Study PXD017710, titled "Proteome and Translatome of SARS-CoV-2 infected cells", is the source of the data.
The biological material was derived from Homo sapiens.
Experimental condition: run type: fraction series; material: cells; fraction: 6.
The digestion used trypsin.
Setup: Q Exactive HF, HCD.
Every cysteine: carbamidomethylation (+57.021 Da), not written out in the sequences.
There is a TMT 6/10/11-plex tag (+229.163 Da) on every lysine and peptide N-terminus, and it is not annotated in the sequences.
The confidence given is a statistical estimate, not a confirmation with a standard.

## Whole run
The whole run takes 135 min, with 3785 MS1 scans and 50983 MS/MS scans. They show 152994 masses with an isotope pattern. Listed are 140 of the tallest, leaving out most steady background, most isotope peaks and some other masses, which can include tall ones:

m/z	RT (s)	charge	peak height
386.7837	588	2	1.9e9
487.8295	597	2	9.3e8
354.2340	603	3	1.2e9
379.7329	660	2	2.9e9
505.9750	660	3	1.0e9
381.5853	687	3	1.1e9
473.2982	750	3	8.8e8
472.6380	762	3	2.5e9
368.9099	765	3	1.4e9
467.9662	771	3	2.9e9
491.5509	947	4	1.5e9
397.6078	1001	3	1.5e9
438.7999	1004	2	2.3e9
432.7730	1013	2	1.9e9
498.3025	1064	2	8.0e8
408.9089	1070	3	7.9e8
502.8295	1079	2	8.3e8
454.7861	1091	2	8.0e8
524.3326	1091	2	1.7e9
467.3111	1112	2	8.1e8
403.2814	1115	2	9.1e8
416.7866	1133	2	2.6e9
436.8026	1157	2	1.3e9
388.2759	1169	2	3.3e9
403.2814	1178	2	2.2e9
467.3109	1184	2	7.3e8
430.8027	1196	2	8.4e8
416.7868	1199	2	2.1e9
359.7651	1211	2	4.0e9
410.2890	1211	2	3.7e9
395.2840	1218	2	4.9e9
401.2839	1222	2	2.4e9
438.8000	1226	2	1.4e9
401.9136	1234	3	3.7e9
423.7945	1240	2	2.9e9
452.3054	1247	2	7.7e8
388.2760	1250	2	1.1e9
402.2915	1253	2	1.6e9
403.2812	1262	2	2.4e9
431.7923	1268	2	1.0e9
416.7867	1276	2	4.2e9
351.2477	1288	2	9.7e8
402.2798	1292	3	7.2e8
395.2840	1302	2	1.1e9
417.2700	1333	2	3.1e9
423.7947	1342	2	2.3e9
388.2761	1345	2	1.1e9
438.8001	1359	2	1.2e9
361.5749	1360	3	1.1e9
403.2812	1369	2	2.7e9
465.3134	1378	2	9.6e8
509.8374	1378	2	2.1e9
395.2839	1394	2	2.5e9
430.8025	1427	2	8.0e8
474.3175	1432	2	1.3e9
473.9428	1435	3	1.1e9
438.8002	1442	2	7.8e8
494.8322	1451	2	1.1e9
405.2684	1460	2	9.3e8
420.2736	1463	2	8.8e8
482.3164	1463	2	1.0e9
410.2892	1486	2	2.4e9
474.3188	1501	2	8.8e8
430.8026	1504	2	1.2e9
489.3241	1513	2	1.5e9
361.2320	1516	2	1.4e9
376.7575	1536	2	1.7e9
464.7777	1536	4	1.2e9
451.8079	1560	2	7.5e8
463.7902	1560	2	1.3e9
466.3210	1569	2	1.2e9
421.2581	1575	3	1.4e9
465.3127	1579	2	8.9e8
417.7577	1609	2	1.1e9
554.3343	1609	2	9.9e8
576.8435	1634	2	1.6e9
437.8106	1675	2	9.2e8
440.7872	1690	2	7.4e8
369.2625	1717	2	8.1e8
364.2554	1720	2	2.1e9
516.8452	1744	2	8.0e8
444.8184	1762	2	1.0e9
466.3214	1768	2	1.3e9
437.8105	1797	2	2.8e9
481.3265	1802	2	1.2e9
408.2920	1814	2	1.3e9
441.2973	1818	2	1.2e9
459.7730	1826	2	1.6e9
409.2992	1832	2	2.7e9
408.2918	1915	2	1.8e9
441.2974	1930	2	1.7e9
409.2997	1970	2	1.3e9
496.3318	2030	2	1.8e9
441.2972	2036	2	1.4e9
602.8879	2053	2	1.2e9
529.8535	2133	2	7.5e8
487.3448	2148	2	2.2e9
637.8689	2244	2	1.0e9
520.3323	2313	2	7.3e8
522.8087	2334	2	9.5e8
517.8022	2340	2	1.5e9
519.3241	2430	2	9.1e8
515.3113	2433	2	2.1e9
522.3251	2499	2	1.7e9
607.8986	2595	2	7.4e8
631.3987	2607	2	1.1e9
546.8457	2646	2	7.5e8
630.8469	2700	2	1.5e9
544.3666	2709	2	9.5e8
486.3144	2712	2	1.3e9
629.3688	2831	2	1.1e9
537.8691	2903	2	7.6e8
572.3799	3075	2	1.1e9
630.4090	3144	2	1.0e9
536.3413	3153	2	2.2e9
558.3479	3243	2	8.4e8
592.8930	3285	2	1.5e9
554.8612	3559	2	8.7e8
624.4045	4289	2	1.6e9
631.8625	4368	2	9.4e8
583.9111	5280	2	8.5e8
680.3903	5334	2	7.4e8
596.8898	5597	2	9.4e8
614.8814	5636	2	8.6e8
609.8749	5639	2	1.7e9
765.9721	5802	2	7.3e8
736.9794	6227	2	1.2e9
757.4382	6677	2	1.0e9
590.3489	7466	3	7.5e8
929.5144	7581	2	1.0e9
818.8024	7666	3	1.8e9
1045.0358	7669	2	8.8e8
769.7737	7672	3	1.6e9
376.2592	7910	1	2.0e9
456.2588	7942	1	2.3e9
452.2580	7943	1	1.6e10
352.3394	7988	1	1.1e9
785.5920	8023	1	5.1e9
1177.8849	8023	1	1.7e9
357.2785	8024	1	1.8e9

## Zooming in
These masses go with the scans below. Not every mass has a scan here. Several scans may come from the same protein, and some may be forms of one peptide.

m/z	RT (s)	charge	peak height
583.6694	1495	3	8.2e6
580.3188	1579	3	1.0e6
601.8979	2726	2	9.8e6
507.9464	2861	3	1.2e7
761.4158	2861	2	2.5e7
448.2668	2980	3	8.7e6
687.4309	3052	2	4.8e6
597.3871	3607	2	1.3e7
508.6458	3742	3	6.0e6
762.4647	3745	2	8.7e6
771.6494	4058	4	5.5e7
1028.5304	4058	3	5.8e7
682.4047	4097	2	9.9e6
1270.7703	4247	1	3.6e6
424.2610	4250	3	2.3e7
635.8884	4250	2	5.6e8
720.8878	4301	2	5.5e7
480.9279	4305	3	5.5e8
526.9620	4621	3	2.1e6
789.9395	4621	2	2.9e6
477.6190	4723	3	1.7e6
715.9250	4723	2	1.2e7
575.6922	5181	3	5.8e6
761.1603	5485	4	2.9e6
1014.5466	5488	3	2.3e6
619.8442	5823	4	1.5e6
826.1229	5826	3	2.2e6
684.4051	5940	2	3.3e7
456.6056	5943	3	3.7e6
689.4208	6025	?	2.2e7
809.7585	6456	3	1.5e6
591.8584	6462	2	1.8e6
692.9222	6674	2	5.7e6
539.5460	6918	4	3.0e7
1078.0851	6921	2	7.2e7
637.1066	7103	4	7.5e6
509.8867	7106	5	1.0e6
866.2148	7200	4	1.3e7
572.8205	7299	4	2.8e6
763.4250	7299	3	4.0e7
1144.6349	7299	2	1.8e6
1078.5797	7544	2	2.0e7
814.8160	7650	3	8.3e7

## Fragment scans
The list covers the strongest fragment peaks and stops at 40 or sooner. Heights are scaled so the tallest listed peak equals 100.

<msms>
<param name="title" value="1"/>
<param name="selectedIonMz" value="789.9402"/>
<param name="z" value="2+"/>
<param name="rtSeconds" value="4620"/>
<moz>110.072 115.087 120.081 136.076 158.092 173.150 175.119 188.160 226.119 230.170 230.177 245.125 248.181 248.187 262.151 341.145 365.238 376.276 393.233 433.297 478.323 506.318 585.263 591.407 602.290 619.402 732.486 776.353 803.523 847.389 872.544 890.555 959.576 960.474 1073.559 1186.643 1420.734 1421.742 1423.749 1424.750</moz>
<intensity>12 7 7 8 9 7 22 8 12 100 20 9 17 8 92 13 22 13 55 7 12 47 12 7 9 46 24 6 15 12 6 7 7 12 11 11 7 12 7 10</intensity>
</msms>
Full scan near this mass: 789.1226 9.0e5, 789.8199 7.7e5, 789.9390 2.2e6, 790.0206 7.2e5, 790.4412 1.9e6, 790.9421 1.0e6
What each peak is: imm. Y 136.08, y1-NH3 158.09, y1 175.12, internal PQ 226.12, whole tag 230.17, y2-NH3 245.13, y2 262.15, internal PQD 341.15, a1 365.24, b1 393.23, a2 478.32, b2 506.32, y5-NH3 585.26, a3 591.41, y5 602.29, b3 619.40, b4 732.49, y7 776.35, b5 803.52, y8 847.39, b6-H2O 872.54, b6 890.56, b7-H2O 959.58, y9 960.47, y10 1073.56, y11 1186.64
Peptide matches:
1) YLLLASSPQDSR [almost certain, 99%]
Protein: TBC1 domain family member 17 (TBC1D17, Q9HA65)

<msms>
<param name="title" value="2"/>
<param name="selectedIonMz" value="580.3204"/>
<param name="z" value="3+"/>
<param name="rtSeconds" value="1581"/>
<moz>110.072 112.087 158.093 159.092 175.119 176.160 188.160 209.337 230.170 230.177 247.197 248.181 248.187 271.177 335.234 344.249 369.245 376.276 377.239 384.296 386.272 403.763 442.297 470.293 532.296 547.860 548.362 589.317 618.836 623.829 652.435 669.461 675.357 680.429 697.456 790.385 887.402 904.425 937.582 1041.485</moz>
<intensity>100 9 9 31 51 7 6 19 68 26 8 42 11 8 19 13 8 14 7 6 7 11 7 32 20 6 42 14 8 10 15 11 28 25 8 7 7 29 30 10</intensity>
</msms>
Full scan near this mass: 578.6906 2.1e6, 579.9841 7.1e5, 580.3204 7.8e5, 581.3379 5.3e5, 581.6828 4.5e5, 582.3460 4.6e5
What each peak is: imm. H 110.07, imm. R-NH3 112.09, y1-NH3 158.09, imm. W 159.09, y1 175.12, whole tag 230.17, y2-NH3 271.18, b1 386.27, b2-NH3 470.29, b7++ 532.30, b8++ 589.32, b9-H2O++ 623.83, a4 669.46, y5 675.36, b4-NH3 680.43, b4 697.46, y6 790.39, y7-NH3 887.40, y7 904.43, y8 1041.49
Peptide matches:
1) RTPLHNDNSWIR as its M+1 isotope [almost certain, 99%]
Protein: LIM domain only protein 7 (LMO7, Q8WWI1)

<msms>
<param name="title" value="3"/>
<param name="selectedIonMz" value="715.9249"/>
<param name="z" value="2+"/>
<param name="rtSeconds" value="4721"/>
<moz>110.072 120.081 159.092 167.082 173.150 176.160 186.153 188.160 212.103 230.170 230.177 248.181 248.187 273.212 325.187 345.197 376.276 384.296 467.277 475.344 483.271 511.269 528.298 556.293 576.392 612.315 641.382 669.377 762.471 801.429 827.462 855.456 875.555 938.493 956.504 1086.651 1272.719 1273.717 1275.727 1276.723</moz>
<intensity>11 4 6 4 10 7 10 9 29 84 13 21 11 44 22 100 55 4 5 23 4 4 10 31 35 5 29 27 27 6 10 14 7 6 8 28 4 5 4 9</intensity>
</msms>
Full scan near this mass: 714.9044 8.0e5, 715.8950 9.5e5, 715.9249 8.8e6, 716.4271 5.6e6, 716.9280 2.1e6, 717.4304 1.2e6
What each peak is: imm. W 159.09, internal PN 212.10, whole tag 230.17, internal PNL 325.19, b1 345.20, y1 376.28, y2 475.34, internal PNLW 511.27, a3 528.30, b3 556.29, y3 576.39, internal PNLWT 612.32, a4 641.38, b4 669.38, y4 762.47, a5 827.46, b5 855.46, y5 875.56, b6-H2O 938.49, b6 956.50, y7 1086.65
Peptide matches:
1) DPNLWTVK [almost certain, 99%]
Protein: Transcription elongation factor SPT5 (SUPT5H, O00267)

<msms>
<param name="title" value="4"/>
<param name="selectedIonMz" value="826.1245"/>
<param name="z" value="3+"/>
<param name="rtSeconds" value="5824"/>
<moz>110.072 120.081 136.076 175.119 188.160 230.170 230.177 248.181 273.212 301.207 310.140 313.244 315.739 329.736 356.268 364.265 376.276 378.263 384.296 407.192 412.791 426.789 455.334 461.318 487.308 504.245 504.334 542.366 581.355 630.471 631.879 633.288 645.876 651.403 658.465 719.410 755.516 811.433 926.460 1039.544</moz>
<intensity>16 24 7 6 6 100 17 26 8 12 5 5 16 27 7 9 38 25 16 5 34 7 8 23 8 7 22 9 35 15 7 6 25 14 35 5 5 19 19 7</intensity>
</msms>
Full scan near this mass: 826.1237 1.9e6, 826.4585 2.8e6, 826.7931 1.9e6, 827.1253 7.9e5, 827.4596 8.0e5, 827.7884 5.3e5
What each peak is: imm. F 120.08, whole tag 230.17, a1 273.21, b1 301.21, internal PPD 310.14, b2++ 329.74, y1 376.28, b3++ 378.26, internal PPPD 407.19, b4++ 426.79, y2-NH3 487.31, internal PPPPD 504.25, y2 504.33, b7++ 581.36, a2 630.47, internal PPPPDE 633.29, b8++ 645.88, y3 651.40, b2 658.47, b9++ 719.41, b3 755.52, y4 811.43, y5 926.46, y6 1039.54
Peptide matches:
1) AKPPPPDEFLDCFQK [almost certain, 99%]
Protein: Epidermal growth factor receptor kinase substrate 8 (EPS8, Q12929)

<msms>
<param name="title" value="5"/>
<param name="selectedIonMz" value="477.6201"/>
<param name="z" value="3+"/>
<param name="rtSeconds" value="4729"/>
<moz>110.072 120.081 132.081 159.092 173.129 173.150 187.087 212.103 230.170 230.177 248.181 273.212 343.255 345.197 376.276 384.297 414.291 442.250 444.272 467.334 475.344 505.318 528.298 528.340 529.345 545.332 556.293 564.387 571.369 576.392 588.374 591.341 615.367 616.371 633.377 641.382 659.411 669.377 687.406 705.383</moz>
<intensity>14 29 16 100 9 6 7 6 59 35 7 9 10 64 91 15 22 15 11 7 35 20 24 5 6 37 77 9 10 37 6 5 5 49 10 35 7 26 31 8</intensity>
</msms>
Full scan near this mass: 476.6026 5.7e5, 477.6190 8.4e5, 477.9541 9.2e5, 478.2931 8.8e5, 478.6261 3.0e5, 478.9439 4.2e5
The same neutral mass as scan 3, in a different charge state and at about the same time. Recurring here: that scan's b1, b3, b4, y1, y2 and y3.
What each peak is: imm. W 159.09, internal PN 212.10, whole tag 230.17, b1 345.20, y1 376.28, b2 442.25, y2 475.34, a3 528.30, b3 556.29, y3 576.39, a4 641.38, b4 669.38
Peptide matches:
1) DPNLWTVK [almost certain, 99%]
Protein: Transcription elongation factor SPT5 (SUPT5H, O00267)

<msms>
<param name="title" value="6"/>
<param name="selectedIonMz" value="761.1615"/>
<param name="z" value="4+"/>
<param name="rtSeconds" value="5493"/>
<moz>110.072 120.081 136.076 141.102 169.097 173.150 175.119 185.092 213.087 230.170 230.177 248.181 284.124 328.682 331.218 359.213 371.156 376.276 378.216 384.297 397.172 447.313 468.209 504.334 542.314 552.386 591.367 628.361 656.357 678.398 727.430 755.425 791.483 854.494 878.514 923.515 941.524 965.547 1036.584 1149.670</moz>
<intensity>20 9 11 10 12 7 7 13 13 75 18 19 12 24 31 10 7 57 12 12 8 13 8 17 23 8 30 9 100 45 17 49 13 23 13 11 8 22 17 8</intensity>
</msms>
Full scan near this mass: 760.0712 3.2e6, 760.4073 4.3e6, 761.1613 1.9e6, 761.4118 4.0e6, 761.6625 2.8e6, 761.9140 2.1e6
What each peak is: internal PA-CO 141.10, internal PA 169.10, internal PS 185.09, internal PD 213.09, whole tag 230.17, internal PDA 284.12, b1 331.22, internal SPDA 371.16, y1 376.28, internal PSPD 397.17, internal PSPDA 468.21, y2 504.33, b3 542.31, y3 591.37, a4 628.36, b4 656.36, y4 678.40, a5 727.43, b5 755.43, y5 791.48, b6 854.49, y6 878.51, b7-H2O 923.52, b7 941.52, y7 965.55, y8 1036.58, y9 1149.67
Peptide matches:
1) TPNNVVSTPAPSPDASQLASSLSSQK [almost certain, 99%]
Protein: LIM domain only protein 7 (LMO7, Q8WWI1)

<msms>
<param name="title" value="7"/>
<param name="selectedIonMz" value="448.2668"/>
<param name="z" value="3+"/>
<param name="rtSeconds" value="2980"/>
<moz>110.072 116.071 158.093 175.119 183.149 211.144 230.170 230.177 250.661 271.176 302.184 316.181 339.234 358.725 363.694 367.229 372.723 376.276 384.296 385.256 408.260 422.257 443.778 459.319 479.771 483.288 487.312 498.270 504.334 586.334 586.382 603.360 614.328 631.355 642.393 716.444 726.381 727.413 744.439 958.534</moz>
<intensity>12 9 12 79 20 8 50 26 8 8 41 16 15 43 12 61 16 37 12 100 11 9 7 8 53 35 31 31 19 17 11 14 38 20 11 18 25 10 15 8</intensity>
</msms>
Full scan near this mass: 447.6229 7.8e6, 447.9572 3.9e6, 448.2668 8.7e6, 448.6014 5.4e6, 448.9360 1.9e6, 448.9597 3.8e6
What each peak is: y1-NH3 158.09, y1 175.12, internal PL-CO 183.15, internal PL 211.14, whole tag 230.17, b3++ 250.66, y2-NH3 271.18, b4++ 316.18, b5++ 372.72, y3 385.26, b6++ 422.26, b7++ 479.77, b3-NH3 483.29, a4 603.36, b4-NH3 614.33, b4 631.36, a5 716.44, b5-NH3 727.41, b5 744.44, b7 958.53
Peptide matches:
1) RGGMIVDPLR [almost certain, 99%]
Protein: Proteasome inhibitor PI31 subunit (PSMF1, Q92530)

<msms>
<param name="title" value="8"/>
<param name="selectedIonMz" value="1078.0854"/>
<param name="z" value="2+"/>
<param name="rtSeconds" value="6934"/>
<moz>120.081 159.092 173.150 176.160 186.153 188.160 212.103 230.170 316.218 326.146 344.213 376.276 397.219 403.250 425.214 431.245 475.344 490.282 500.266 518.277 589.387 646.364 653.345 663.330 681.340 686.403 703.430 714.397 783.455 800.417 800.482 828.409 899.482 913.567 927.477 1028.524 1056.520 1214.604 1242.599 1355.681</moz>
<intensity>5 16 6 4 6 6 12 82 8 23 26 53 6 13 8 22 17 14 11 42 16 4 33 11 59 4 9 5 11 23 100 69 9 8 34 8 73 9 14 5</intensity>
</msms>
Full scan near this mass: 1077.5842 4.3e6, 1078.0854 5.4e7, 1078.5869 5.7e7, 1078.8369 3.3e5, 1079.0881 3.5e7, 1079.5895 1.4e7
What each peak is: imm. F 120.08, imm. W 159.09, internal PN 212.10, whole tag 230.17, a1 316.22, internal PNN 326.15, b1 344.21, y1 376.28, a2 403.25, internal PNNV 425.21, b2 431.25, y2 475.34, a3 490.28, b3-H2O 500.27, b3 518.28, y3 589.39, a4 653.35, b4-H2O 663.33, b4 681.34, y4-NH3 686.40, y4 703.43, y5-NH3 783.46, a5 800.42, y5 800.48, b5 828.41, a6 899.48, y6 913.57, b6 927.48, a7 1028.52, b7 1056.52, a8 1214.60, b8 1242.60, b9 1355.68
Peptide matches:
1) NSSYFVEWIPNNVK [almost certain, 99%]
Protein: Tubulin beta-4B chain (TUBB4B, P68371) (or a close relative)

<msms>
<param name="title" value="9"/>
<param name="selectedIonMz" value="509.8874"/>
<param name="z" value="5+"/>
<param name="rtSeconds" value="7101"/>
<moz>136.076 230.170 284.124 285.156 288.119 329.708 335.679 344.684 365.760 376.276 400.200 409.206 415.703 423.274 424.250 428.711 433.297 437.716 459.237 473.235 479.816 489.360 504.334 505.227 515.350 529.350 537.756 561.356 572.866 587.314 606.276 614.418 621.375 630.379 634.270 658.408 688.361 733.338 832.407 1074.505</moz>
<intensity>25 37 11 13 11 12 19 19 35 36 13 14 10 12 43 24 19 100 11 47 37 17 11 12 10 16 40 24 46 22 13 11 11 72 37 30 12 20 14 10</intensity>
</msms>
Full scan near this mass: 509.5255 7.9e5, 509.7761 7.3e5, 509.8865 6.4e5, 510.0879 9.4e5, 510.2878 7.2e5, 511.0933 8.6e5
What each peak is: imm. Y 136.08, whole tag 230.17, b3-H2O++ 285.16, internal TEG 288.12, b4-H2O++ 335.68, b4++ 344.68, y4++ 365.76, y1 376.28, b5-H2O++ 400.20, b5++ 409.21, y5++ 423.27, b2 424.25, b6-H2O++ 428.71, b6++ 437.72, b7++ 473.24, y6++ 479.82, y2-NH3 515.35, y7++ 529.35, b8++ 537.76, y8++ 572.87, b3 587.31, y3-NH3 614.42, y9-H2O++ 621.38, y9++ 630.38, b4 688.36, b8 1074.51
Peptide matches:
1) GHYTEGAELVDSVLDVVRK [almost certain, 99%]
Protein: Tubulin beta-4B chain (TUBB4B, P68371) (or a close relative)

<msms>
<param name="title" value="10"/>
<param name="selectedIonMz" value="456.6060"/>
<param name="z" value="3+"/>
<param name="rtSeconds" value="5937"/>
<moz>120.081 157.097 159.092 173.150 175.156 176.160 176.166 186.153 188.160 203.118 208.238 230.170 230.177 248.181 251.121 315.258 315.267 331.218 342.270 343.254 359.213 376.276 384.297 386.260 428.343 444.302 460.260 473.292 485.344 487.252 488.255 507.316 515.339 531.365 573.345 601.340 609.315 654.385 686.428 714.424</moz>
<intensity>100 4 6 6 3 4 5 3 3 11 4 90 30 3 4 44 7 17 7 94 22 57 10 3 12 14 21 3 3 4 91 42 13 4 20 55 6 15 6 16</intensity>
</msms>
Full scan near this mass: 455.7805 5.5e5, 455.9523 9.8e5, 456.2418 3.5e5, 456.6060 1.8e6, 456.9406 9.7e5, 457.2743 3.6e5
What each peak is: imm. F 120.08, whole tag 230.17, a1 331.22, b1 359.21, y1 376.28, a2 460.26, b2 488.26, y2 507.32, a3 573.35, b3 601.34, y3 654.39, a4 686.43, b4 714.42
Peptide matches:
1) EELLFMK [almost certain, 99%]
Protein: Keratin, type I cytoskeletal 18 (KRT18, P05783) (or a close relative)

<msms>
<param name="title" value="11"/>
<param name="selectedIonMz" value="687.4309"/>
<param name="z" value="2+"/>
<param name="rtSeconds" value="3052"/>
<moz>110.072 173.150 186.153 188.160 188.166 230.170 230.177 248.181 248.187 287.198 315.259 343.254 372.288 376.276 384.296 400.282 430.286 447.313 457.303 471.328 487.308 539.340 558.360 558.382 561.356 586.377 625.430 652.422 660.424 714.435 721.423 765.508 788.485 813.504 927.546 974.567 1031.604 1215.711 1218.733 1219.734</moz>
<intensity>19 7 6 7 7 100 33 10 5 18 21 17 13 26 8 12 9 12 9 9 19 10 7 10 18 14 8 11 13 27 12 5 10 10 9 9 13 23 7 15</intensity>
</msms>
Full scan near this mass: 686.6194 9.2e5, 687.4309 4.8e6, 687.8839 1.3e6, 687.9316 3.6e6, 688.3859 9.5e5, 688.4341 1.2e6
What each peak is: whole tag 230.17, a1 315.26, b1 343.25, y1 376.28, b2 430.29, y2 447.31, b3 487.31, a4 558.38, y3 561.36, b4 586.38, y4 660.42, b5 714.44, y5 788.49, b6 813.50, b7 927.55, y8 1031.60
Peptide matches:
1) ISGVQVNAK [almost certain, 99%]
Protein: Chromodomain-helicase-DNA-binding protein 1 (CHD1, O14646)

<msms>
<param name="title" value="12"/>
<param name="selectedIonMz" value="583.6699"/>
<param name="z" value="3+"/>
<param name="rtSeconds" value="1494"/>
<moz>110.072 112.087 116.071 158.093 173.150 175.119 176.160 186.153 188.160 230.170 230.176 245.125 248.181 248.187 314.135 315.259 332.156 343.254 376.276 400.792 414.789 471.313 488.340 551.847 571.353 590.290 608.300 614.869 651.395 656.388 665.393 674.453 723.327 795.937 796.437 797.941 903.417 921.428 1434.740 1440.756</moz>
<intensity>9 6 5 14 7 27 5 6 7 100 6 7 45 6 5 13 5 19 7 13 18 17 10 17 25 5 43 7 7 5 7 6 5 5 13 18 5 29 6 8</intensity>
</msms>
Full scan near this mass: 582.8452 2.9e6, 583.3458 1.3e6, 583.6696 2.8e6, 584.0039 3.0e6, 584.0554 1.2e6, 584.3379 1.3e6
What each peak is: imm. R-NH3 112.09, y1-NH3 158.09, y1 175.12, whole tag 230.17, y2-NH3 245.13, internal PTD 314.14, a1 315.26, y3-NH3 332.16, b1 343.25, b3++ 414.79, b2 471.31, b6++ 571.35, y6-H2O 590.29, y6 608.30, b7++ 614.87, b8-H2O++ 656.39, b8++ 665.39, y7 723.33, y9-H2O 903.42, y9 921.43
Peptide matches:
1) LQKPTDSTASSR [almost certain, 99%]
Protein: Zinc finger CCCH domain-containing protein 4 (ZC3H4, Q9UPT8)

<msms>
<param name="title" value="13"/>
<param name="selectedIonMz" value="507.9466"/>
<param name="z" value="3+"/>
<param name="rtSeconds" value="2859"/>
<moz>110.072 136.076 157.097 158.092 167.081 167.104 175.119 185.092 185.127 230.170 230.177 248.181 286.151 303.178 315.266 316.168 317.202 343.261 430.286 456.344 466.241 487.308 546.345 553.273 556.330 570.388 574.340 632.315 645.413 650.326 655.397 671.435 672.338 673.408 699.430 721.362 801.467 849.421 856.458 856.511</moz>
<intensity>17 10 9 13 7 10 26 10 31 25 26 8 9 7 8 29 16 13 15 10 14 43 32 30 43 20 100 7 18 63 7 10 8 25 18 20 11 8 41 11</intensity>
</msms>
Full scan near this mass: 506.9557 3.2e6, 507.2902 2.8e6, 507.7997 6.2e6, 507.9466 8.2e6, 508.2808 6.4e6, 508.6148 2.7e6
What each peak is: imm. Y 136.08, internal PS-CO 157.10, y1-NH3 158.09, internal PS-H2O 167.08, y1 175.12, internal PS 185.09, whole tag 230.17, y3-NH3 286.15, y3 303.18, b1 317.20, b2 430.29, y4 466.24, b3 487.31, a4 546.35, y5 553.27, b4-H2O 556.33, b4 574.34, y6-H2O 632.32, a5 645.41, y6 650.33, b5-H2O 655.40, b5 673.41, y7 721.36, b6 801.47, y8 849.42
Peptide matches:
1) SLGSVQAPSYGAR [almost certain, 99%]
Protein: Keratin, type I cytoskeletal 18 (KRT18, P05783) (or a close relative)

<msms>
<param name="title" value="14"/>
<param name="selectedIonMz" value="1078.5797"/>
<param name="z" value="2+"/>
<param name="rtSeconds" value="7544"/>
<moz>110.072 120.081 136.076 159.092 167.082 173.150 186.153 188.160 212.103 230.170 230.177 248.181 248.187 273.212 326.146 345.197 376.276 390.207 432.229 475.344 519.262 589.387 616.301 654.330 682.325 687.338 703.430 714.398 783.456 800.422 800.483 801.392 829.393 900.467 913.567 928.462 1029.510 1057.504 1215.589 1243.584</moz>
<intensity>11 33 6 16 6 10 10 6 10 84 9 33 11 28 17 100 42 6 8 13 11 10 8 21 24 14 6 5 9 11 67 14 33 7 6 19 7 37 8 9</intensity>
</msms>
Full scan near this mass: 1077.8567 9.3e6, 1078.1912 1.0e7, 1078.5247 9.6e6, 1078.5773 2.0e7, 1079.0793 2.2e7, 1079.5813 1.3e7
Relative to scan 8, the neutral mass is about 0.99 Da heavier. Shared peaks include scan 8's y1, y2, y3, y4, y5 and y6. Shifted by that mass: scan 8's b1 to 345.20, b2 to 432.23, b3 to 519.26, b4 to 682.33, b5 to 829.39.
What each peak is: imm. F 120.08, imm. Y 136.08, imm. W 159.09, internal PN 212.10, whole tag 230.17, internal PNN 326.15, b1 345.20, y1 376.28, b2 432.23, y2 475.34, b3 519.26, y3 589.39, a4 654.33, b4 682.33, y4 703.43, y5-NH3 783.46, y5 800.48, b5 829.39, a6 900.47, y6 913.57, b6 928.46, a7 1029.51, b7 1057.50, a8 1215.59, b8 1243.58
Peptide matches:
1) N[+0.9840]SSYFVEWIPNNVK [almost certain, 99%]
Protein: Tubulin beta-4B chain (TUBB4B, P68371) (or a close relative)

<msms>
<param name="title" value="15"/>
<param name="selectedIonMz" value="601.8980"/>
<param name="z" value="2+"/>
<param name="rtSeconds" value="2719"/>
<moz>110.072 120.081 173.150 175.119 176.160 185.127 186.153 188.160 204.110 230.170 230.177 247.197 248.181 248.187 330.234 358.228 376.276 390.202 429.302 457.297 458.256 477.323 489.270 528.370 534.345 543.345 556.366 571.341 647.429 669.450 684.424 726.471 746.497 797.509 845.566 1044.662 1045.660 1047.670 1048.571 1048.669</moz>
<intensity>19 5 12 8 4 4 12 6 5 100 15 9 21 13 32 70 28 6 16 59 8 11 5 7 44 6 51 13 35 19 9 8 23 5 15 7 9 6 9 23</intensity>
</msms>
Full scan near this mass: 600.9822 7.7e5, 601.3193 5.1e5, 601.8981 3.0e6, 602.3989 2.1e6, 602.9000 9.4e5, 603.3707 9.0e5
What each peak is: whole tag 230.17, a1 330.23, b1 358.23, y1 376.28, a2 429.30, b2 457.30, y2 477.32, a3 528.37, y3 534.35, b3 556.37, y4 647.43, b4 669.45, b5 726.47, y5 746.50, y6 845.57
Peptide matches:
1) QVVIGTK [almost certain, 99%]
Protein: WD repeat-containing protein 3 (WDR3, Q9UNX4)

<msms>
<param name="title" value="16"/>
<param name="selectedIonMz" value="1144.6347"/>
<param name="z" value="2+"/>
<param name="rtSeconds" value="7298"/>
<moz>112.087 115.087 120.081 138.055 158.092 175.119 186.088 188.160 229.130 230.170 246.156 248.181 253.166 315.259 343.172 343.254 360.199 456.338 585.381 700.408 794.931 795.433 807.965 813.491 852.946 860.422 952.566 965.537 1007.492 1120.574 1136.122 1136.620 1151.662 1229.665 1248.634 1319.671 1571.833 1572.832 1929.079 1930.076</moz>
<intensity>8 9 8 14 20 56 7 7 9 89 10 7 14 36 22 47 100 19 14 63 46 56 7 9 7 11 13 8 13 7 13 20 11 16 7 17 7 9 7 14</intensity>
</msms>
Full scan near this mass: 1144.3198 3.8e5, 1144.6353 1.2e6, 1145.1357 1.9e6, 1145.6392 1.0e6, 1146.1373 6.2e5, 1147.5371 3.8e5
What each peak is: imm. R-NH3 112.09, imm. F 120.08, y1-NH3 158.09, y1 175.12, internal AN 186.09, y2-NH3 229.13, whole tag 230.17, y2 246.16, a1 315.26, y3-NH3 343.17, b1 343.25, y3 360.20, b2 456.34, b3 585.38, b4 700.41, y14++ 794.93, y14++ isotope 795.43, b5 813.49, y8 860.42, b6-NH3 952.57, y9 1007.49, y10 1120.57, precursor-NH3++ 1136.12, precursor-NH3++ isotope 1136.62, b8-NH3 1151.66, y11 1248.63, y12 1319.67, y14-NH3 1571.83, y14-NH3 isotope 1572.83, b15 1929.08, b15 isotope 1930.08
Peptide matches:
1) IIEDLRAQIFANTVDNAR [almost certain, 99%]
Protein: Keratin, type I cytoskeletal 18 (KRT18, P05783) (or a close relative)

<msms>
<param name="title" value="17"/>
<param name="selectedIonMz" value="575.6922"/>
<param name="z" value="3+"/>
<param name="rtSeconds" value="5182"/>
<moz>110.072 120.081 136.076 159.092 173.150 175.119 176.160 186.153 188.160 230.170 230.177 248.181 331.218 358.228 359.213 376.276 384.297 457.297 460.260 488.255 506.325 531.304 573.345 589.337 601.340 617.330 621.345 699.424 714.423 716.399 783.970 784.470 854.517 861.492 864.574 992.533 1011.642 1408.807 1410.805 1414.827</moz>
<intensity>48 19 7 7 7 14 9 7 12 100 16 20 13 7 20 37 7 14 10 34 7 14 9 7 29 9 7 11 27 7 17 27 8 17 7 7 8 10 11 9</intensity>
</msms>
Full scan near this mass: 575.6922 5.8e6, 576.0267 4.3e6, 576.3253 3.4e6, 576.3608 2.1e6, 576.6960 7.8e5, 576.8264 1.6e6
Relative to scan 10, this peptide measures about 357.26 Da heavier. Shared peaks include scan 10's b1, b2, b3, b4 and y1. Moved by the same mass: scan 10's y2 to 864.57 (y3 here), y3 to 1011.64 (y4 here).
What each peak is: imm. F 120.08, whole tag 230.17, a1 331.22, b1 359.21, y1 376.28, a2 460.26, b2 488.26, y4++ 506.33, a3 573.35, b3 601.34, b4 714.42, b5 861.49, y3 864.57, b6 992.53, y4 1011.64
Peptide matches:
1) EELLFMKK [almost certain, 99%]
Protein: Keratin, type I cytoskeletal 18 (KRT18, P05783) (or a close relative)

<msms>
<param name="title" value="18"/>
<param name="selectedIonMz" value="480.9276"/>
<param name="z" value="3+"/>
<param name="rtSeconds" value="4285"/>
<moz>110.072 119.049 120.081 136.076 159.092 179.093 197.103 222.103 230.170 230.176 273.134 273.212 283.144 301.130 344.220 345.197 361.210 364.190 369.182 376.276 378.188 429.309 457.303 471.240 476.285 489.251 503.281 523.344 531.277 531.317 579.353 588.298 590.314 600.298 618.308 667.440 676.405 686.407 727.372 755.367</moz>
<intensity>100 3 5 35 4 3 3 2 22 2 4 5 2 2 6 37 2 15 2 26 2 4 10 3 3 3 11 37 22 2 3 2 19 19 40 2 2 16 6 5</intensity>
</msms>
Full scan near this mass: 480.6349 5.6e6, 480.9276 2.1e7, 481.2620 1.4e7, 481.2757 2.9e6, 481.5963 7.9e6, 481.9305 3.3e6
What each peak is: imm. H 110.07, imm. F 120.08, imm. Y 136.08, imm. W 159.09, whole tag 230.17, internal HY-CO 273.13, internal HY 301.13, b1 345.20, b4-H2O++ 369.18, y1 376.28, b4++ 378.19, a2 503.28, y2 523.34, b2 531.28, a3 590.31, b3-H2O 600.30, b3 618.31, y3 686.41, a4 727.37, b4 755.37
Peptide matches:
1) DWSHYFK [almost certain, 99%]
Protein: Keratin, type I cytoskeletal 18 (KRT18, P05783) (or a close relative)

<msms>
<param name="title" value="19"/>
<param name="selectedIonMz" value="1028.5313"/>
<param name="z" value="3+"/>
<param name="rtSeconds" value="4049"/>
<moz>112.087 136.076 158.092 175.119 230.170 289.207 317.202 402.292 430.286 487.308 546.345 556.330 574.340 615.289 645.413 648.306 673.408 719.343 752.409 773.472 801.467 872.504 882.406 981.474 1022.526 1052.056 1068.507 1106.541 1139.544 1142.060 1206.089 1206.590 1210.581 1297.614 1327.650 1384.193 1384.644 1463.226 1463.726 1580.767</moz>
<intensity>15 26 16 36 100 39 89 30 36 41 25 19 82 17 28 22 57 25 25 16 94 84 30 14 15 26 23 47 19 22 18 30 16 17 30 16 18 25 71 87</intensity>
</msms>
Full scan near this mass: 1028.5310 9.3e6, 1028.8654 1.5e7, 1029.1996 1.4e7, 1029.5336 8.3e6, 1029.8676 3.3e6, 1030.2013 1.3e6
Compared with scan 13, the neutral mass is about 1561.75 Da heavier. Recurring here: that scan's b1, b2, b3, b4, b5, b6 and y1.
What each peak is: imm. R-NH3 112.09, imm. Y 136.08, y1-NH3 158.09, y1 175.12, whole tag 230.17, a1 289.21, b1 317.20, a2 402.29, b2 430.29, b3 487.31, a4 546.35, b4-H2O 556.33, b4 574.34, a5 645.41, y8 648.31, b5 673.41, y9 719.34, b13++ 752.41, a6 773.47, b6 801.47, b7 872.50, y10 882.41, y11 981.47, precursor-H2O+++ 1022.53, b20++ 1052.06, y12 1068.51, y24++ 1106.54, y13 1139.54, y25++ 1142.06, y26++ 1206.09, y26++ isotope 1206.59, y14 1210.58, y15 1297.61, y29++ 1327.65, y30++ 1384.19, y16 1384.64, y18 1580.77
Peptide matches:
1) SLGSVQAPSYGARPVSSAASVYAGAGGSGSR [almost certain, 99%]
Protein: Keratin, type I cytoskeletal 18 (KRT18, P05783) (or a close relative)

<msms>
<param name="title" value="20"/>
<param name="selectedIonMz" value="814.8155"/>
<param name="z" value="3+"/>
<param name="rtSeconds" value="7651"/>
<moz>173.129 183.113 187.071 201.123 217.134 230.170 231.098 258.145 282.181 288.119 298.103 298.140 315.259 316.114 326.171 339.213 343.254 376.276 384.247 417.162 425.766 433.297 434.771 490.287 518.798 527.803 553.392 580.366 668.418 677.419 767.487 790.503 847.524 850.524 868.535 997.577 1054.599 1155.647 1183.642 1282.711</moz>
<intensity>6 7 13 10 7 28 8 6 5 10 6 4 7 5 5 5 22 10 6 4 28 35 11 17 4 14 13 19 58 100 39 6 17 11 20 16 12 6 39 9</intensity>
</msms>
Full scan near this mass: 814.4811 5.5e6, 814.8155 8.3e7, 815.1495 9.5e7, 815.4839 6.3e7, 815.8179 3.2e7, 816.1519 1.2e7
What each peak is: internal VT-CO 173.13, internal VT-H2O 183.11, internal EG 187.07, internal VT 201.12, whole tag 230.17, internal TE 231.10, internal SLG 258.15, internal TEG 288.12, internal EGE-H2O 298.10, a1 315.26, internal EGE 316.11, internal PID 326.17, y4++ 339.21, b1 343.25, y1 376.28, internal TEGE 417.16, y2 433.30, b3 553.39, y3 580.37, b4 668.42, y4 677.42, b5 767.49, y5 790.50, y6 847.52, b6-H2O 850.52, b6 868.54, b7 997.58, b8 1054.60, a9 1155.65, b9 1183.64, b10 1282.71
Peptide matches:
1) LPIDVTEGEVISLGLPFGK [almost certain, 99%]
Protein: Polypyrimidine tract-binding protein 1 (PTBP1, P26599)

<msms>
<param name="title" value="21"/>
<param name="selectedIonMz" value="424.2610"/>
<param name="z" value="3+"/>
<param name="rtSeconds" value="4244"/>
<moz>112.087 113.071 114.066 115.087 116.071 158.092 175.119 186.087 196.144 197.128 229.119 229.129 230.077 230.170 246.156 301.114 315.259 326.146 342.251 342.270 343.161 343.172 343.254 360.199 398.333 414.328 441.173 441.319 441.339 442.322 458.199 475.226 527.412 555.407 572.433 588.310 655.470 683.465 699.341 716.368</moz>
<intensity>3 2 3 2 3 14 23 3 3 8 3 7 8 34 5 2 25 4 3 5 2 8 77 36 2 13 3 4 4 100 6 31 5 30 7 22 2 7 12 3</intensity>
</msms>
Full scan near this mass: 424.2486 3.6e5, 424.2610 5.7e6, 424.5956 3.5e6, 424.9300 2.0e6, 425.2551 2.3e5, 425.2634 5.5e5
What each peak is: imm. R-NH3 112.09, y1-NH3 158.09, y1 175.12, internal NA 186.09, internal ID 229.12, y2-NH3 229.13, internal DN 230.08, whole tag 230.17, y2 246.16, internal DNA 301.11, a1 315.26, internal IDN 343.16, y3-NH3 343.17, b1 343.25, y3 360.20, a2 414.33, b2 442.32, y4-NH3 458.20, y4 475.23, a3 527.41, b3 555.41, y5 588.31, a4 655.47, b4 683.47, y6-NH3 699.34, y6 716.37
Peptide matches:
1) IVLQIDNAR [almost certain, 99%]
Protein: Keratin, type I cytoskeletal 18 (KRT18, P05783) (or a close relative)

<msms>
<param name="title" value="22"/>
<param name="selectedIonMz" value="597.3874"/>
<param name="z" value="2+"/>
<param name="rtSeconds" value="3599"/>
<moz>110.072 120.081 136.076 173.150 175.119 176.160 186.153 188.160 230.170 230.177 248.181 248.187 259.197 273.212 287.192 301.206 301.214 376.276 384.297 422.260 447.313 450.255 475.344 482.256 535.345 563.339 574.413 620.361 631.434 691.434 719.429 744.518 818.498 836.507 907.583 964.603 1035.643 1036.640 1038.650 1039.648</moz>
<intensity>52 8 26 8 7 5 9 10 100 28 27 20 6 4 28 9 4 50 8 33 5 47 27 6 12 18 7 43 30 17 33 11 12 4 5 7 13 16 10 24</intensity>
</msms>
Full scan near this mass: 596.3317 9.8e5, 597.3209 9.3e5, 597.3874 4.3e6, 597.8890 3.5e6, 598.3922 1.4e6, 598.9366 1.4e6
What each peak is: imm. Y 136.08, whole tag 230.17, a1 259.20, b1 287.19, y1 376.28, a2 422.26, b2 450.26, y2 475.34, a3 535.35, b3 563.34, y3 574.41, b4 620.36, y4 631.43, a5 691.43, b5 719.43, y5 744.52, b6 818.50, y6 907.58
Peptide matches:
1) GYIGVVK [almost certain, 99%]
Protein: Transcription elongation factor SPT5 (SUPT5H, O00267)

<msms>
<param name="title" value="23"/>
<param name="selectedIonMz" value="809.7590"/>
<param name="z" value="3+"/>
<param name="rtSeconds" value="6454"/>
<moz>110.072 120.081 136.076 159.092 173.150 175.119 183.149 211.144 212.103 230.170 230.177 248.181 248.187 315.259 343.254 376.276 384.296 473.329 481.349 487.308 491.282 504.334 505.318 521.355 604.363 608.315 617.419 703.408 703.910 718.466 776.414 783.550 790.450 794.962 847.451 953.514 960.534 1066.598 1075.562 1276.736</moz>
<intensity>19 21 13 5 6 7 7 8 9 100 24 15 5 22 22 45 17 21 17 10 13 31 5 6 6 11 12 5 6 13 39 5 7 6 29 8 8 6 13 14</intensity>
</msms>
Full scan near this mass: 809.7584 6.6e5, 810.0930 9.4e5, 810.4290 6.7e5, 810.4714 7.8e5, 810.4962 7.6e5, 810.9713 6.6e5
What each peak is: imm. F 120.08, whole tag 230.17, y1 376.28, y2-NH3 487.31, b2 491.28, y2 504.33, b3 604.36, y3 617.42, y4 718.47, b5 776.41, b6 847.45, b7 960.53, b8 1075.56
Peptide matches:
1) FNLGDALDSSNSMQTIQK [almost certain, 99%]
Protein: Keratin, type I cytoskeletal 18 (KRT18, P05783) (or a close relative)

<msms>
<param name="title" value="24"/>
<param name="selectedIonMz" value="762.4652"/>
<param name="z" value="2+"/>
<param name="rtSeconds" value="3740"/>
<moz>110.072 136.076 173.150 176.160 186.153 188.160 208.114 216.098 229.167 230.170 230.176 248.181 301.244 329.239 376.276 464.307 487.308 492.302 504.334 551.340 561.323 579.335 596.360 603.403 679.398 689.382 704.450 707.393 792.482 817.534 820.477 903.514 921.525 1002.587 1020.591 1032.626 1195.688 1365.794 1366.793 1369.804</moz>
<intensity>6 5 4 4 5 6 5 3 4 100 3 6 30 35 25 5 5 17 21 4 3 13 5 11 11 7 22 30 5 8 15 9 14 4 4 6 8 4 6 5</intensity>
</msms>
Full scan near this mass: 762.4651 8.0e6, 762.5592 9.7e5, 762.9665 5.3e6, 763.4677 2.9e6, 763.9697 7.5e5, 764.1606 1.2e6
What each peak is: imm. Y 136.08, internal SQ 216.10, whole tag 230.17, a1 301.24, b1 329.24, y1 376.28, a2 464.31, y2-NH3 487.31, b2 492.30, y2 504.33, a3 551.34, b3-H2O 561.32, b3 579.34, y3 603.40, a4 679.40, b4-H2O 689.38, y4 704.45, b4 707.39, a5 792.48, y5 817.53, b5 820.48, b6-H2O 903.51, b6 921.53, b7-H2O 1002.59, b7 1020.59, y7 1032.63, y8 1195.69
Peptide matches:
1) VYSQITVQK [almost certain, 99%]
Protein: Epidermal growth factor receptor kinase substrate 8 (EPS8, Q12929)

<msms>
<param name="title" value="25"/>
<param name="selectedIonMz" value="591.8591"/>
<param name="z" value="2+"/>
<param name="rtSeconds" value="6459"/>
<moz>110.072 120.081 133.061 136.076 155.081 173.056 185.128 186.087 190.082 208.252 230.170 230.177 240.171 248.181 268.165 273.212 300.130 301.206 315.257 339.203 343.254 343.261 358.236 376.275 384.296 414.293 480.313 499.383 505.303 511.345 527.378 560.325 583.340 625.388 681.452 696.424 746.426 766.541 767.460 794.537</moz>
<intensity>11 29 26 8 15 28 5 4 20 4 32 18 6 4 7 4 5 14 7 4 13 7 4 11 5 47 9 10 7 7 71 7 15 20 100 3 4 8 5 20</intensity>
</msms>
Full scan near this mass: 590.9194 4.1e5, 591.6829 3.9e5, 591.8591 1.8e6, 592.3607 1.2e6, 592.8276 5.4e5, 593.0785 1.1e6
What each peak is: y1 133.06, internal PG 155.08, y2-NH3 173.06, internal AI 185.13, internal GAG 186.09, y2 190.08, whole tag 230.17, internal IPG 268.17, y4-H2O 300.13, a1 315.26, internal AIPG 339.20, b1 343.25, b2 414.29, a3 499.38, b3 527.38, precursor-NH3++ 583.34, b5 681.45, a6 766.54, b6 794.54
Peptide matches:
1) IAIPGLAGAGN [almost certain, 99%]
Protein: Polypyrimidine tract-binding protein 1 (PTBP1, P26599)

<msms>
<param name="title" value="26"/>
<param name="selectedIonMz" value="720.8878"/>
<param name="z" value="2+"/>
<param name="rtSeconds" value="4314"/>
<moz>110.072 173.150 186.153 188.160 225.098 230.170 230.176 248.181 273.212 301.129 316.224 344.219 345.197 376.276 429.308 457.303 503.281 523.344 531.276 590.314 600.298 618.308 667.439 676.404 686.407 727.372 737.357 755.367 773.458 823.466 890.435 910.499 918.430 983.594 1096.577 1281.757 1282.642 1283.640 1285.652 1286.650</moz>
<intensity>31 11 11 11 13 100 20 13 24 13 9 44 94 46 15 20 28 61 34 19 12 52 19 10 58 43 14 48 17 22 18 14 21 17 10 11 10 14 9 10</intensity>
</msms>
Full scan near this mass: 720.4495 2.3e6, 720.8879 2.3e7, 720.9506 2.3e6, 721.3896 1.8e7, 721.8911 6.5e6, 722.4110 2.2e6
Same neutral mass as scan 18, in a different charge state and at about the same time. Shared peaks include that scan's b1, b2, b3, b4, y1, y2 and y3.
What each peak is: imm. H 110.07, internal SH 225.10, whole tag 230.17, internal HY 301.13, b1 345.20, y1 376.28, a2 503.28, y2 523.34, b2 531.28, a3 590.31, b3-H2O 600.30, b3 618.31, y3 686.41, a4 727.37, b4-H2O 737.36, b4 755.37, y4 823.47, a5 890.44, y5 910.50, b5 918.43, y6 1096.58
Peptide matches:
1) DWSHYFK [almost certain, 99%]
Protein: Keratin, type I cytoskeletal 18 (KRT18, P05783) (or a close relative)

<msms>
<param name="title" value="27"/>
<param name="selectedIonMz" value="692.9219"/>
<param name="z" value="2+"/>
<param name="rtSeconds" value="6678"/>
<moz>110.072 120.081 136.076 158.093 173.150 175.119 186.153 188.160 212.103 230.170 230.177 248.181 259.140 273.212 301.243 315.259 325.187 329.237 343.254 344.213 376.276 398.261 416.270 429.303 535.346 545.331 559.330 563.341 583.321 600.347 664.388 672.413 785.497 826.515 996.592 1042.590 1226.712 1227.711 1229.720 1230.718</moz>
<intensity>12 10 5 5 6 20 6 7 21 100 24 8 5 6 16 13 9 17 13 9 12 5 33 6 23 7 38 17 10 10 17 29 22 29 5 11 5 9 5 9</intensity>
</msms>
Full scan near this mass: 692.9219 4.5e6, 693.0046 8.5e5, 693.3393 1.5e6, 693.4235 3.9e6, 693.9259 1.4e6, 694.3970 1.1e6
What each peak is: y1-NH3 158.09, y1 175.12, whole tag 230.17, y2-NH3 259.14, a1 315.26, internal LPN 325.19, b1 343.25, b3 559.33, y5-NH3 583.32, y5 600.35, b4 672.41, b5 785.50, y7 826.52, b7 996.59, y9 1042.59
Peptide matches:
1) ITDLLPNITR [almost certain, 99%]
Protein: Man(5)GlcNAc(2)-PP-dolichol translocation protein RFT1 (RFT1, Q96AA3)

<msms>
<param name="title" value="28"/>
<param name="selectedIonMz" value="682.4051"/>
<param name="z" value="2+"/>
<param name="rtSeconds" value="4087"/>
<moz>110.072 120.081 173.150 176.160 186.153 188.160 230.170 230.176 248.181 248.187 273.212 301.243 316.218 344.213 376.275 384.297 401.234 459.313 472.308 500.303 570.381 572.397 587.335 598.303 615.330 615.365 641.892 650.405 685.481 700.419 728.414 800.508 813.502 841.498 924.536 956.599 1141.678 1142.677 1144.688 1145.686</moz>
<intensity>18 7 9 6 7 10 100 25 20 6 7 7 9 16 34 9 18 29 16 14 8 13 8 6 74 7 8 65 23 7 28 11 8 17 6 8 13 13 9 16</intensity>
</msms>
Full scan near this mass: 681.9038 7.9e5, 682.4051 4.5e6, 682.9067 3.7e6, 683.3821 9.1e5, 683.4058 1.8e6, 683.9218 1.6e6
What each peak is: whole tag 230.17, a1 316.22, b1 344.21, y1 376.28, b2 401.23, y2-CH4SO 459.31, a3 472.31, b3 500.30, y3-CH4SO 572.40, a4 587.34, b4-NH3 598.30, b4 615.33, precursor-CH4SO++ 650.41, y4-CH4SO 685.48, a5 700.42, b5 728.41, y5-CH4SO 800.51, a6 813.50, b6 841.50, b7-CH4SO 924.54, y7-CH4SO 956.60
Peptide matches:
1) NGVDLLM[+15.9949]K [almost certain, 99%]
Protein: Actin-related protein 2/3 complex subunit 5 (ARPC5, O15511) (or a close relative)

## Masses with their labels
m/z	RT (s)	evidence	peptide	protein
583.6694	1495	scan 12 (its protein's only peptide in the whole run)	LQKPTDSTASSR	ZC3H4 (rests on one peptide)
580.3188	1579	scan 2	RTPLHNDNSWIR as its M+1 isotope	LMO7
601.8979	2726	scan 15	QVVIGTK	WDR3
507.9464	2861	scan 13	SLGSVQAPSYGAR	KRT18 (or a close relative)
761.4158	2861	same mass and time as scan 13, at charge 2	SLGSVQAPSYGAR	KRT18 (or a close relative)
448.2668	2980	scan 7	RGGMIVDPLR	PSMF1
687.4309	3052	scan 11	ISGVQVNAK	CHD1
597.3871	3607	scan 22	GYIGVVK	SUPT5H
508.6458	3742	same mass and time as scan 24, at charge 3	VYSQITVQK	EPS8
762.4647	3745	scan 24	VYSQITVQK	EPS8
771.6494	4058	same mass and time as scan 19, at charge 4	SLGSVQAPSYGARPVSSAASVYAGAGGSGSR	KRT18 (or a close relative)
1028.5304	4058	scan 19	SLGSVQAPSYGARPVSSAASVYAGAGGSGSR	KRT18 (or a close relative)
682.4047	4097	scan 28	NGVDLLM[+15.9949]K	ARPC5 (or a close relative)
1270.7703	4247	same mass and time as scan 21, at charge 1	IVLQIDNAR	KRT18 (or a close relative)
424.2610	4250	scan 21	IVLQIDNAR	KRT18 (or a close relative)
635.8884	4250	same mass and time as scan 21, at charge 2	IVLQIDNAR	KRT18 (or a close relative)
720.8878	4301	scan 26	DWSHYFK	KRT18 (or a close relative)
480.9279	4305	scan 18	DWSHYFK	KRT18 (or a close relative)
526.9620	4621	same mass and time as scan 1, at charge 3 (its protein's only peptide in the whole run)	YLLLASSPQDSR	TBC1D17 (rests on one peptide)
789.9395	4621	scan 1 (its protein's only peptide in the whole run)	YLLLASSPQDSR	TBC1D17 (rests on one peptide)
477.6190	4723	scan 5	DPNLWTVK	SUPT5H
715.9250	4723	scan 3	DPNLWTVK	SUPT5H
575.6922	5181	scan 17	EELLFMKK	KRT18 (or a close relative)
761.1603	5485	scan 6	TPNNVVSTPAPSPDASQLASSLSSQK	LMO7
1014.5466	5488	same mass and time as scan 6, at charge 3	TPNNVVSTPAPSPDASQLASSLSSQK	LMO7
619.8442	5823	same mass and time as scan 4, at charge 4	AKPPPPDEFLDCFQK	EPS8
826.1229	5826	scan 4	AKPPPPDEFLDCFQK	EPS8
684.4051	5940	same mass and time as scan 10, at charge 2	EELLFMK	KRT18 (or a close relative)
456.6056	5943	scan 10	EELLFMK	KRT18 (or a close relative)
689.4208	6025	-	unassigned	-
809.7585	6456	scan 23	FNLGDALDSSNSMQTIQK	KRT18 (or a close relative)
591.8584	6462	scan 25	IAIPGLAGAGN	PTBP1
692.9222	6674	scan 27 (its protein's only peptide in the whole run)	ITDLLPNITR	RFT1 (rests on one peptide)
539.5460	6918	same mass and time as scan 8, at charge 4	NSSYFVEWIPNNVK	TUBB4B (or a close relative)
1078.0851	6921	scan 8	NSSYFVEWIPNNVK	TUBB4B (or a close relative)
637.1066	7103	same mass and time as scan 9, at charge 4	GHYTEGAELVDSVLDVVRK	TUBB4B (or a close relative)
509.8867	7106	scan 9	GHYTEGAELVDSVLDVVRK	TUBB4B (or a close relative)
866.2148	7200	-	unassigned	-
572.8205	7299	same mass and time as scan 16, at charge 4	IIEDLRAQIFANTVDNAR	KRT18 (or a close relative)
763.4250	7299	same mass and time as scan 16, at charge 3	IIEDLRAQIFANTVDNAR	KRT18 (or a close relative)
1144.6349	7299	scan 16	IIEDLRAQIFANTVDNAR	KRT18 (or a close relative)
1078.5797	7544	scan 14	N[+0.9840]SSYFVEWIPNNVK	TUBB4B (or a close relative)
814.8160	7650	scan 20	LPIDVTEGEVISLGLPFGK	PTBP1

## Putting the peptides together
- Scans 2 and 6: 2 peptides of LIM domain only protein 7 (LMO7, Q8WWI1). These scans cover residues 949-974 and 1477-1488 of its 1683 residues.
- Scans 3, 5 and 22: 2 peptides of Transcription elongation factor SPT5 (SUPT5H, O00267). These scans cover residues 176-183 and 719-725 of its 1087 residues.
- Scans 4 and 24: 2 peptides of Epidermal growth factor receptor kinase substrate 8 (EPS8, Q12929). These scans cover residues 320-334 and 773-781 of its 822 residues.
- Scans 8, 9 and 14: 2 peptides of Tubulin beta-4B chain (TUBB4B, P68371). These scans cover residues 104-122 and 337-350 of its 445 residues. Each could also come from a close relative.
- Scans 10, 13, 16, 17, 18, 19, 21, 23 and 26: 8 peptides of Keratin, type I cytoskeletal 18 (KRT18, P05783). These scans cover residues 15-45, 125-158, 208-215 and 390-407 of its 430 residues. 1 of the peptides could also come from a close relative.
- Scans 20 and 25: 2 peptides of Polypyrimidine tract-binding protein 1 (PTBP1, P26599). These scans cover residues 66-84 and 352-362 of its 557 residues.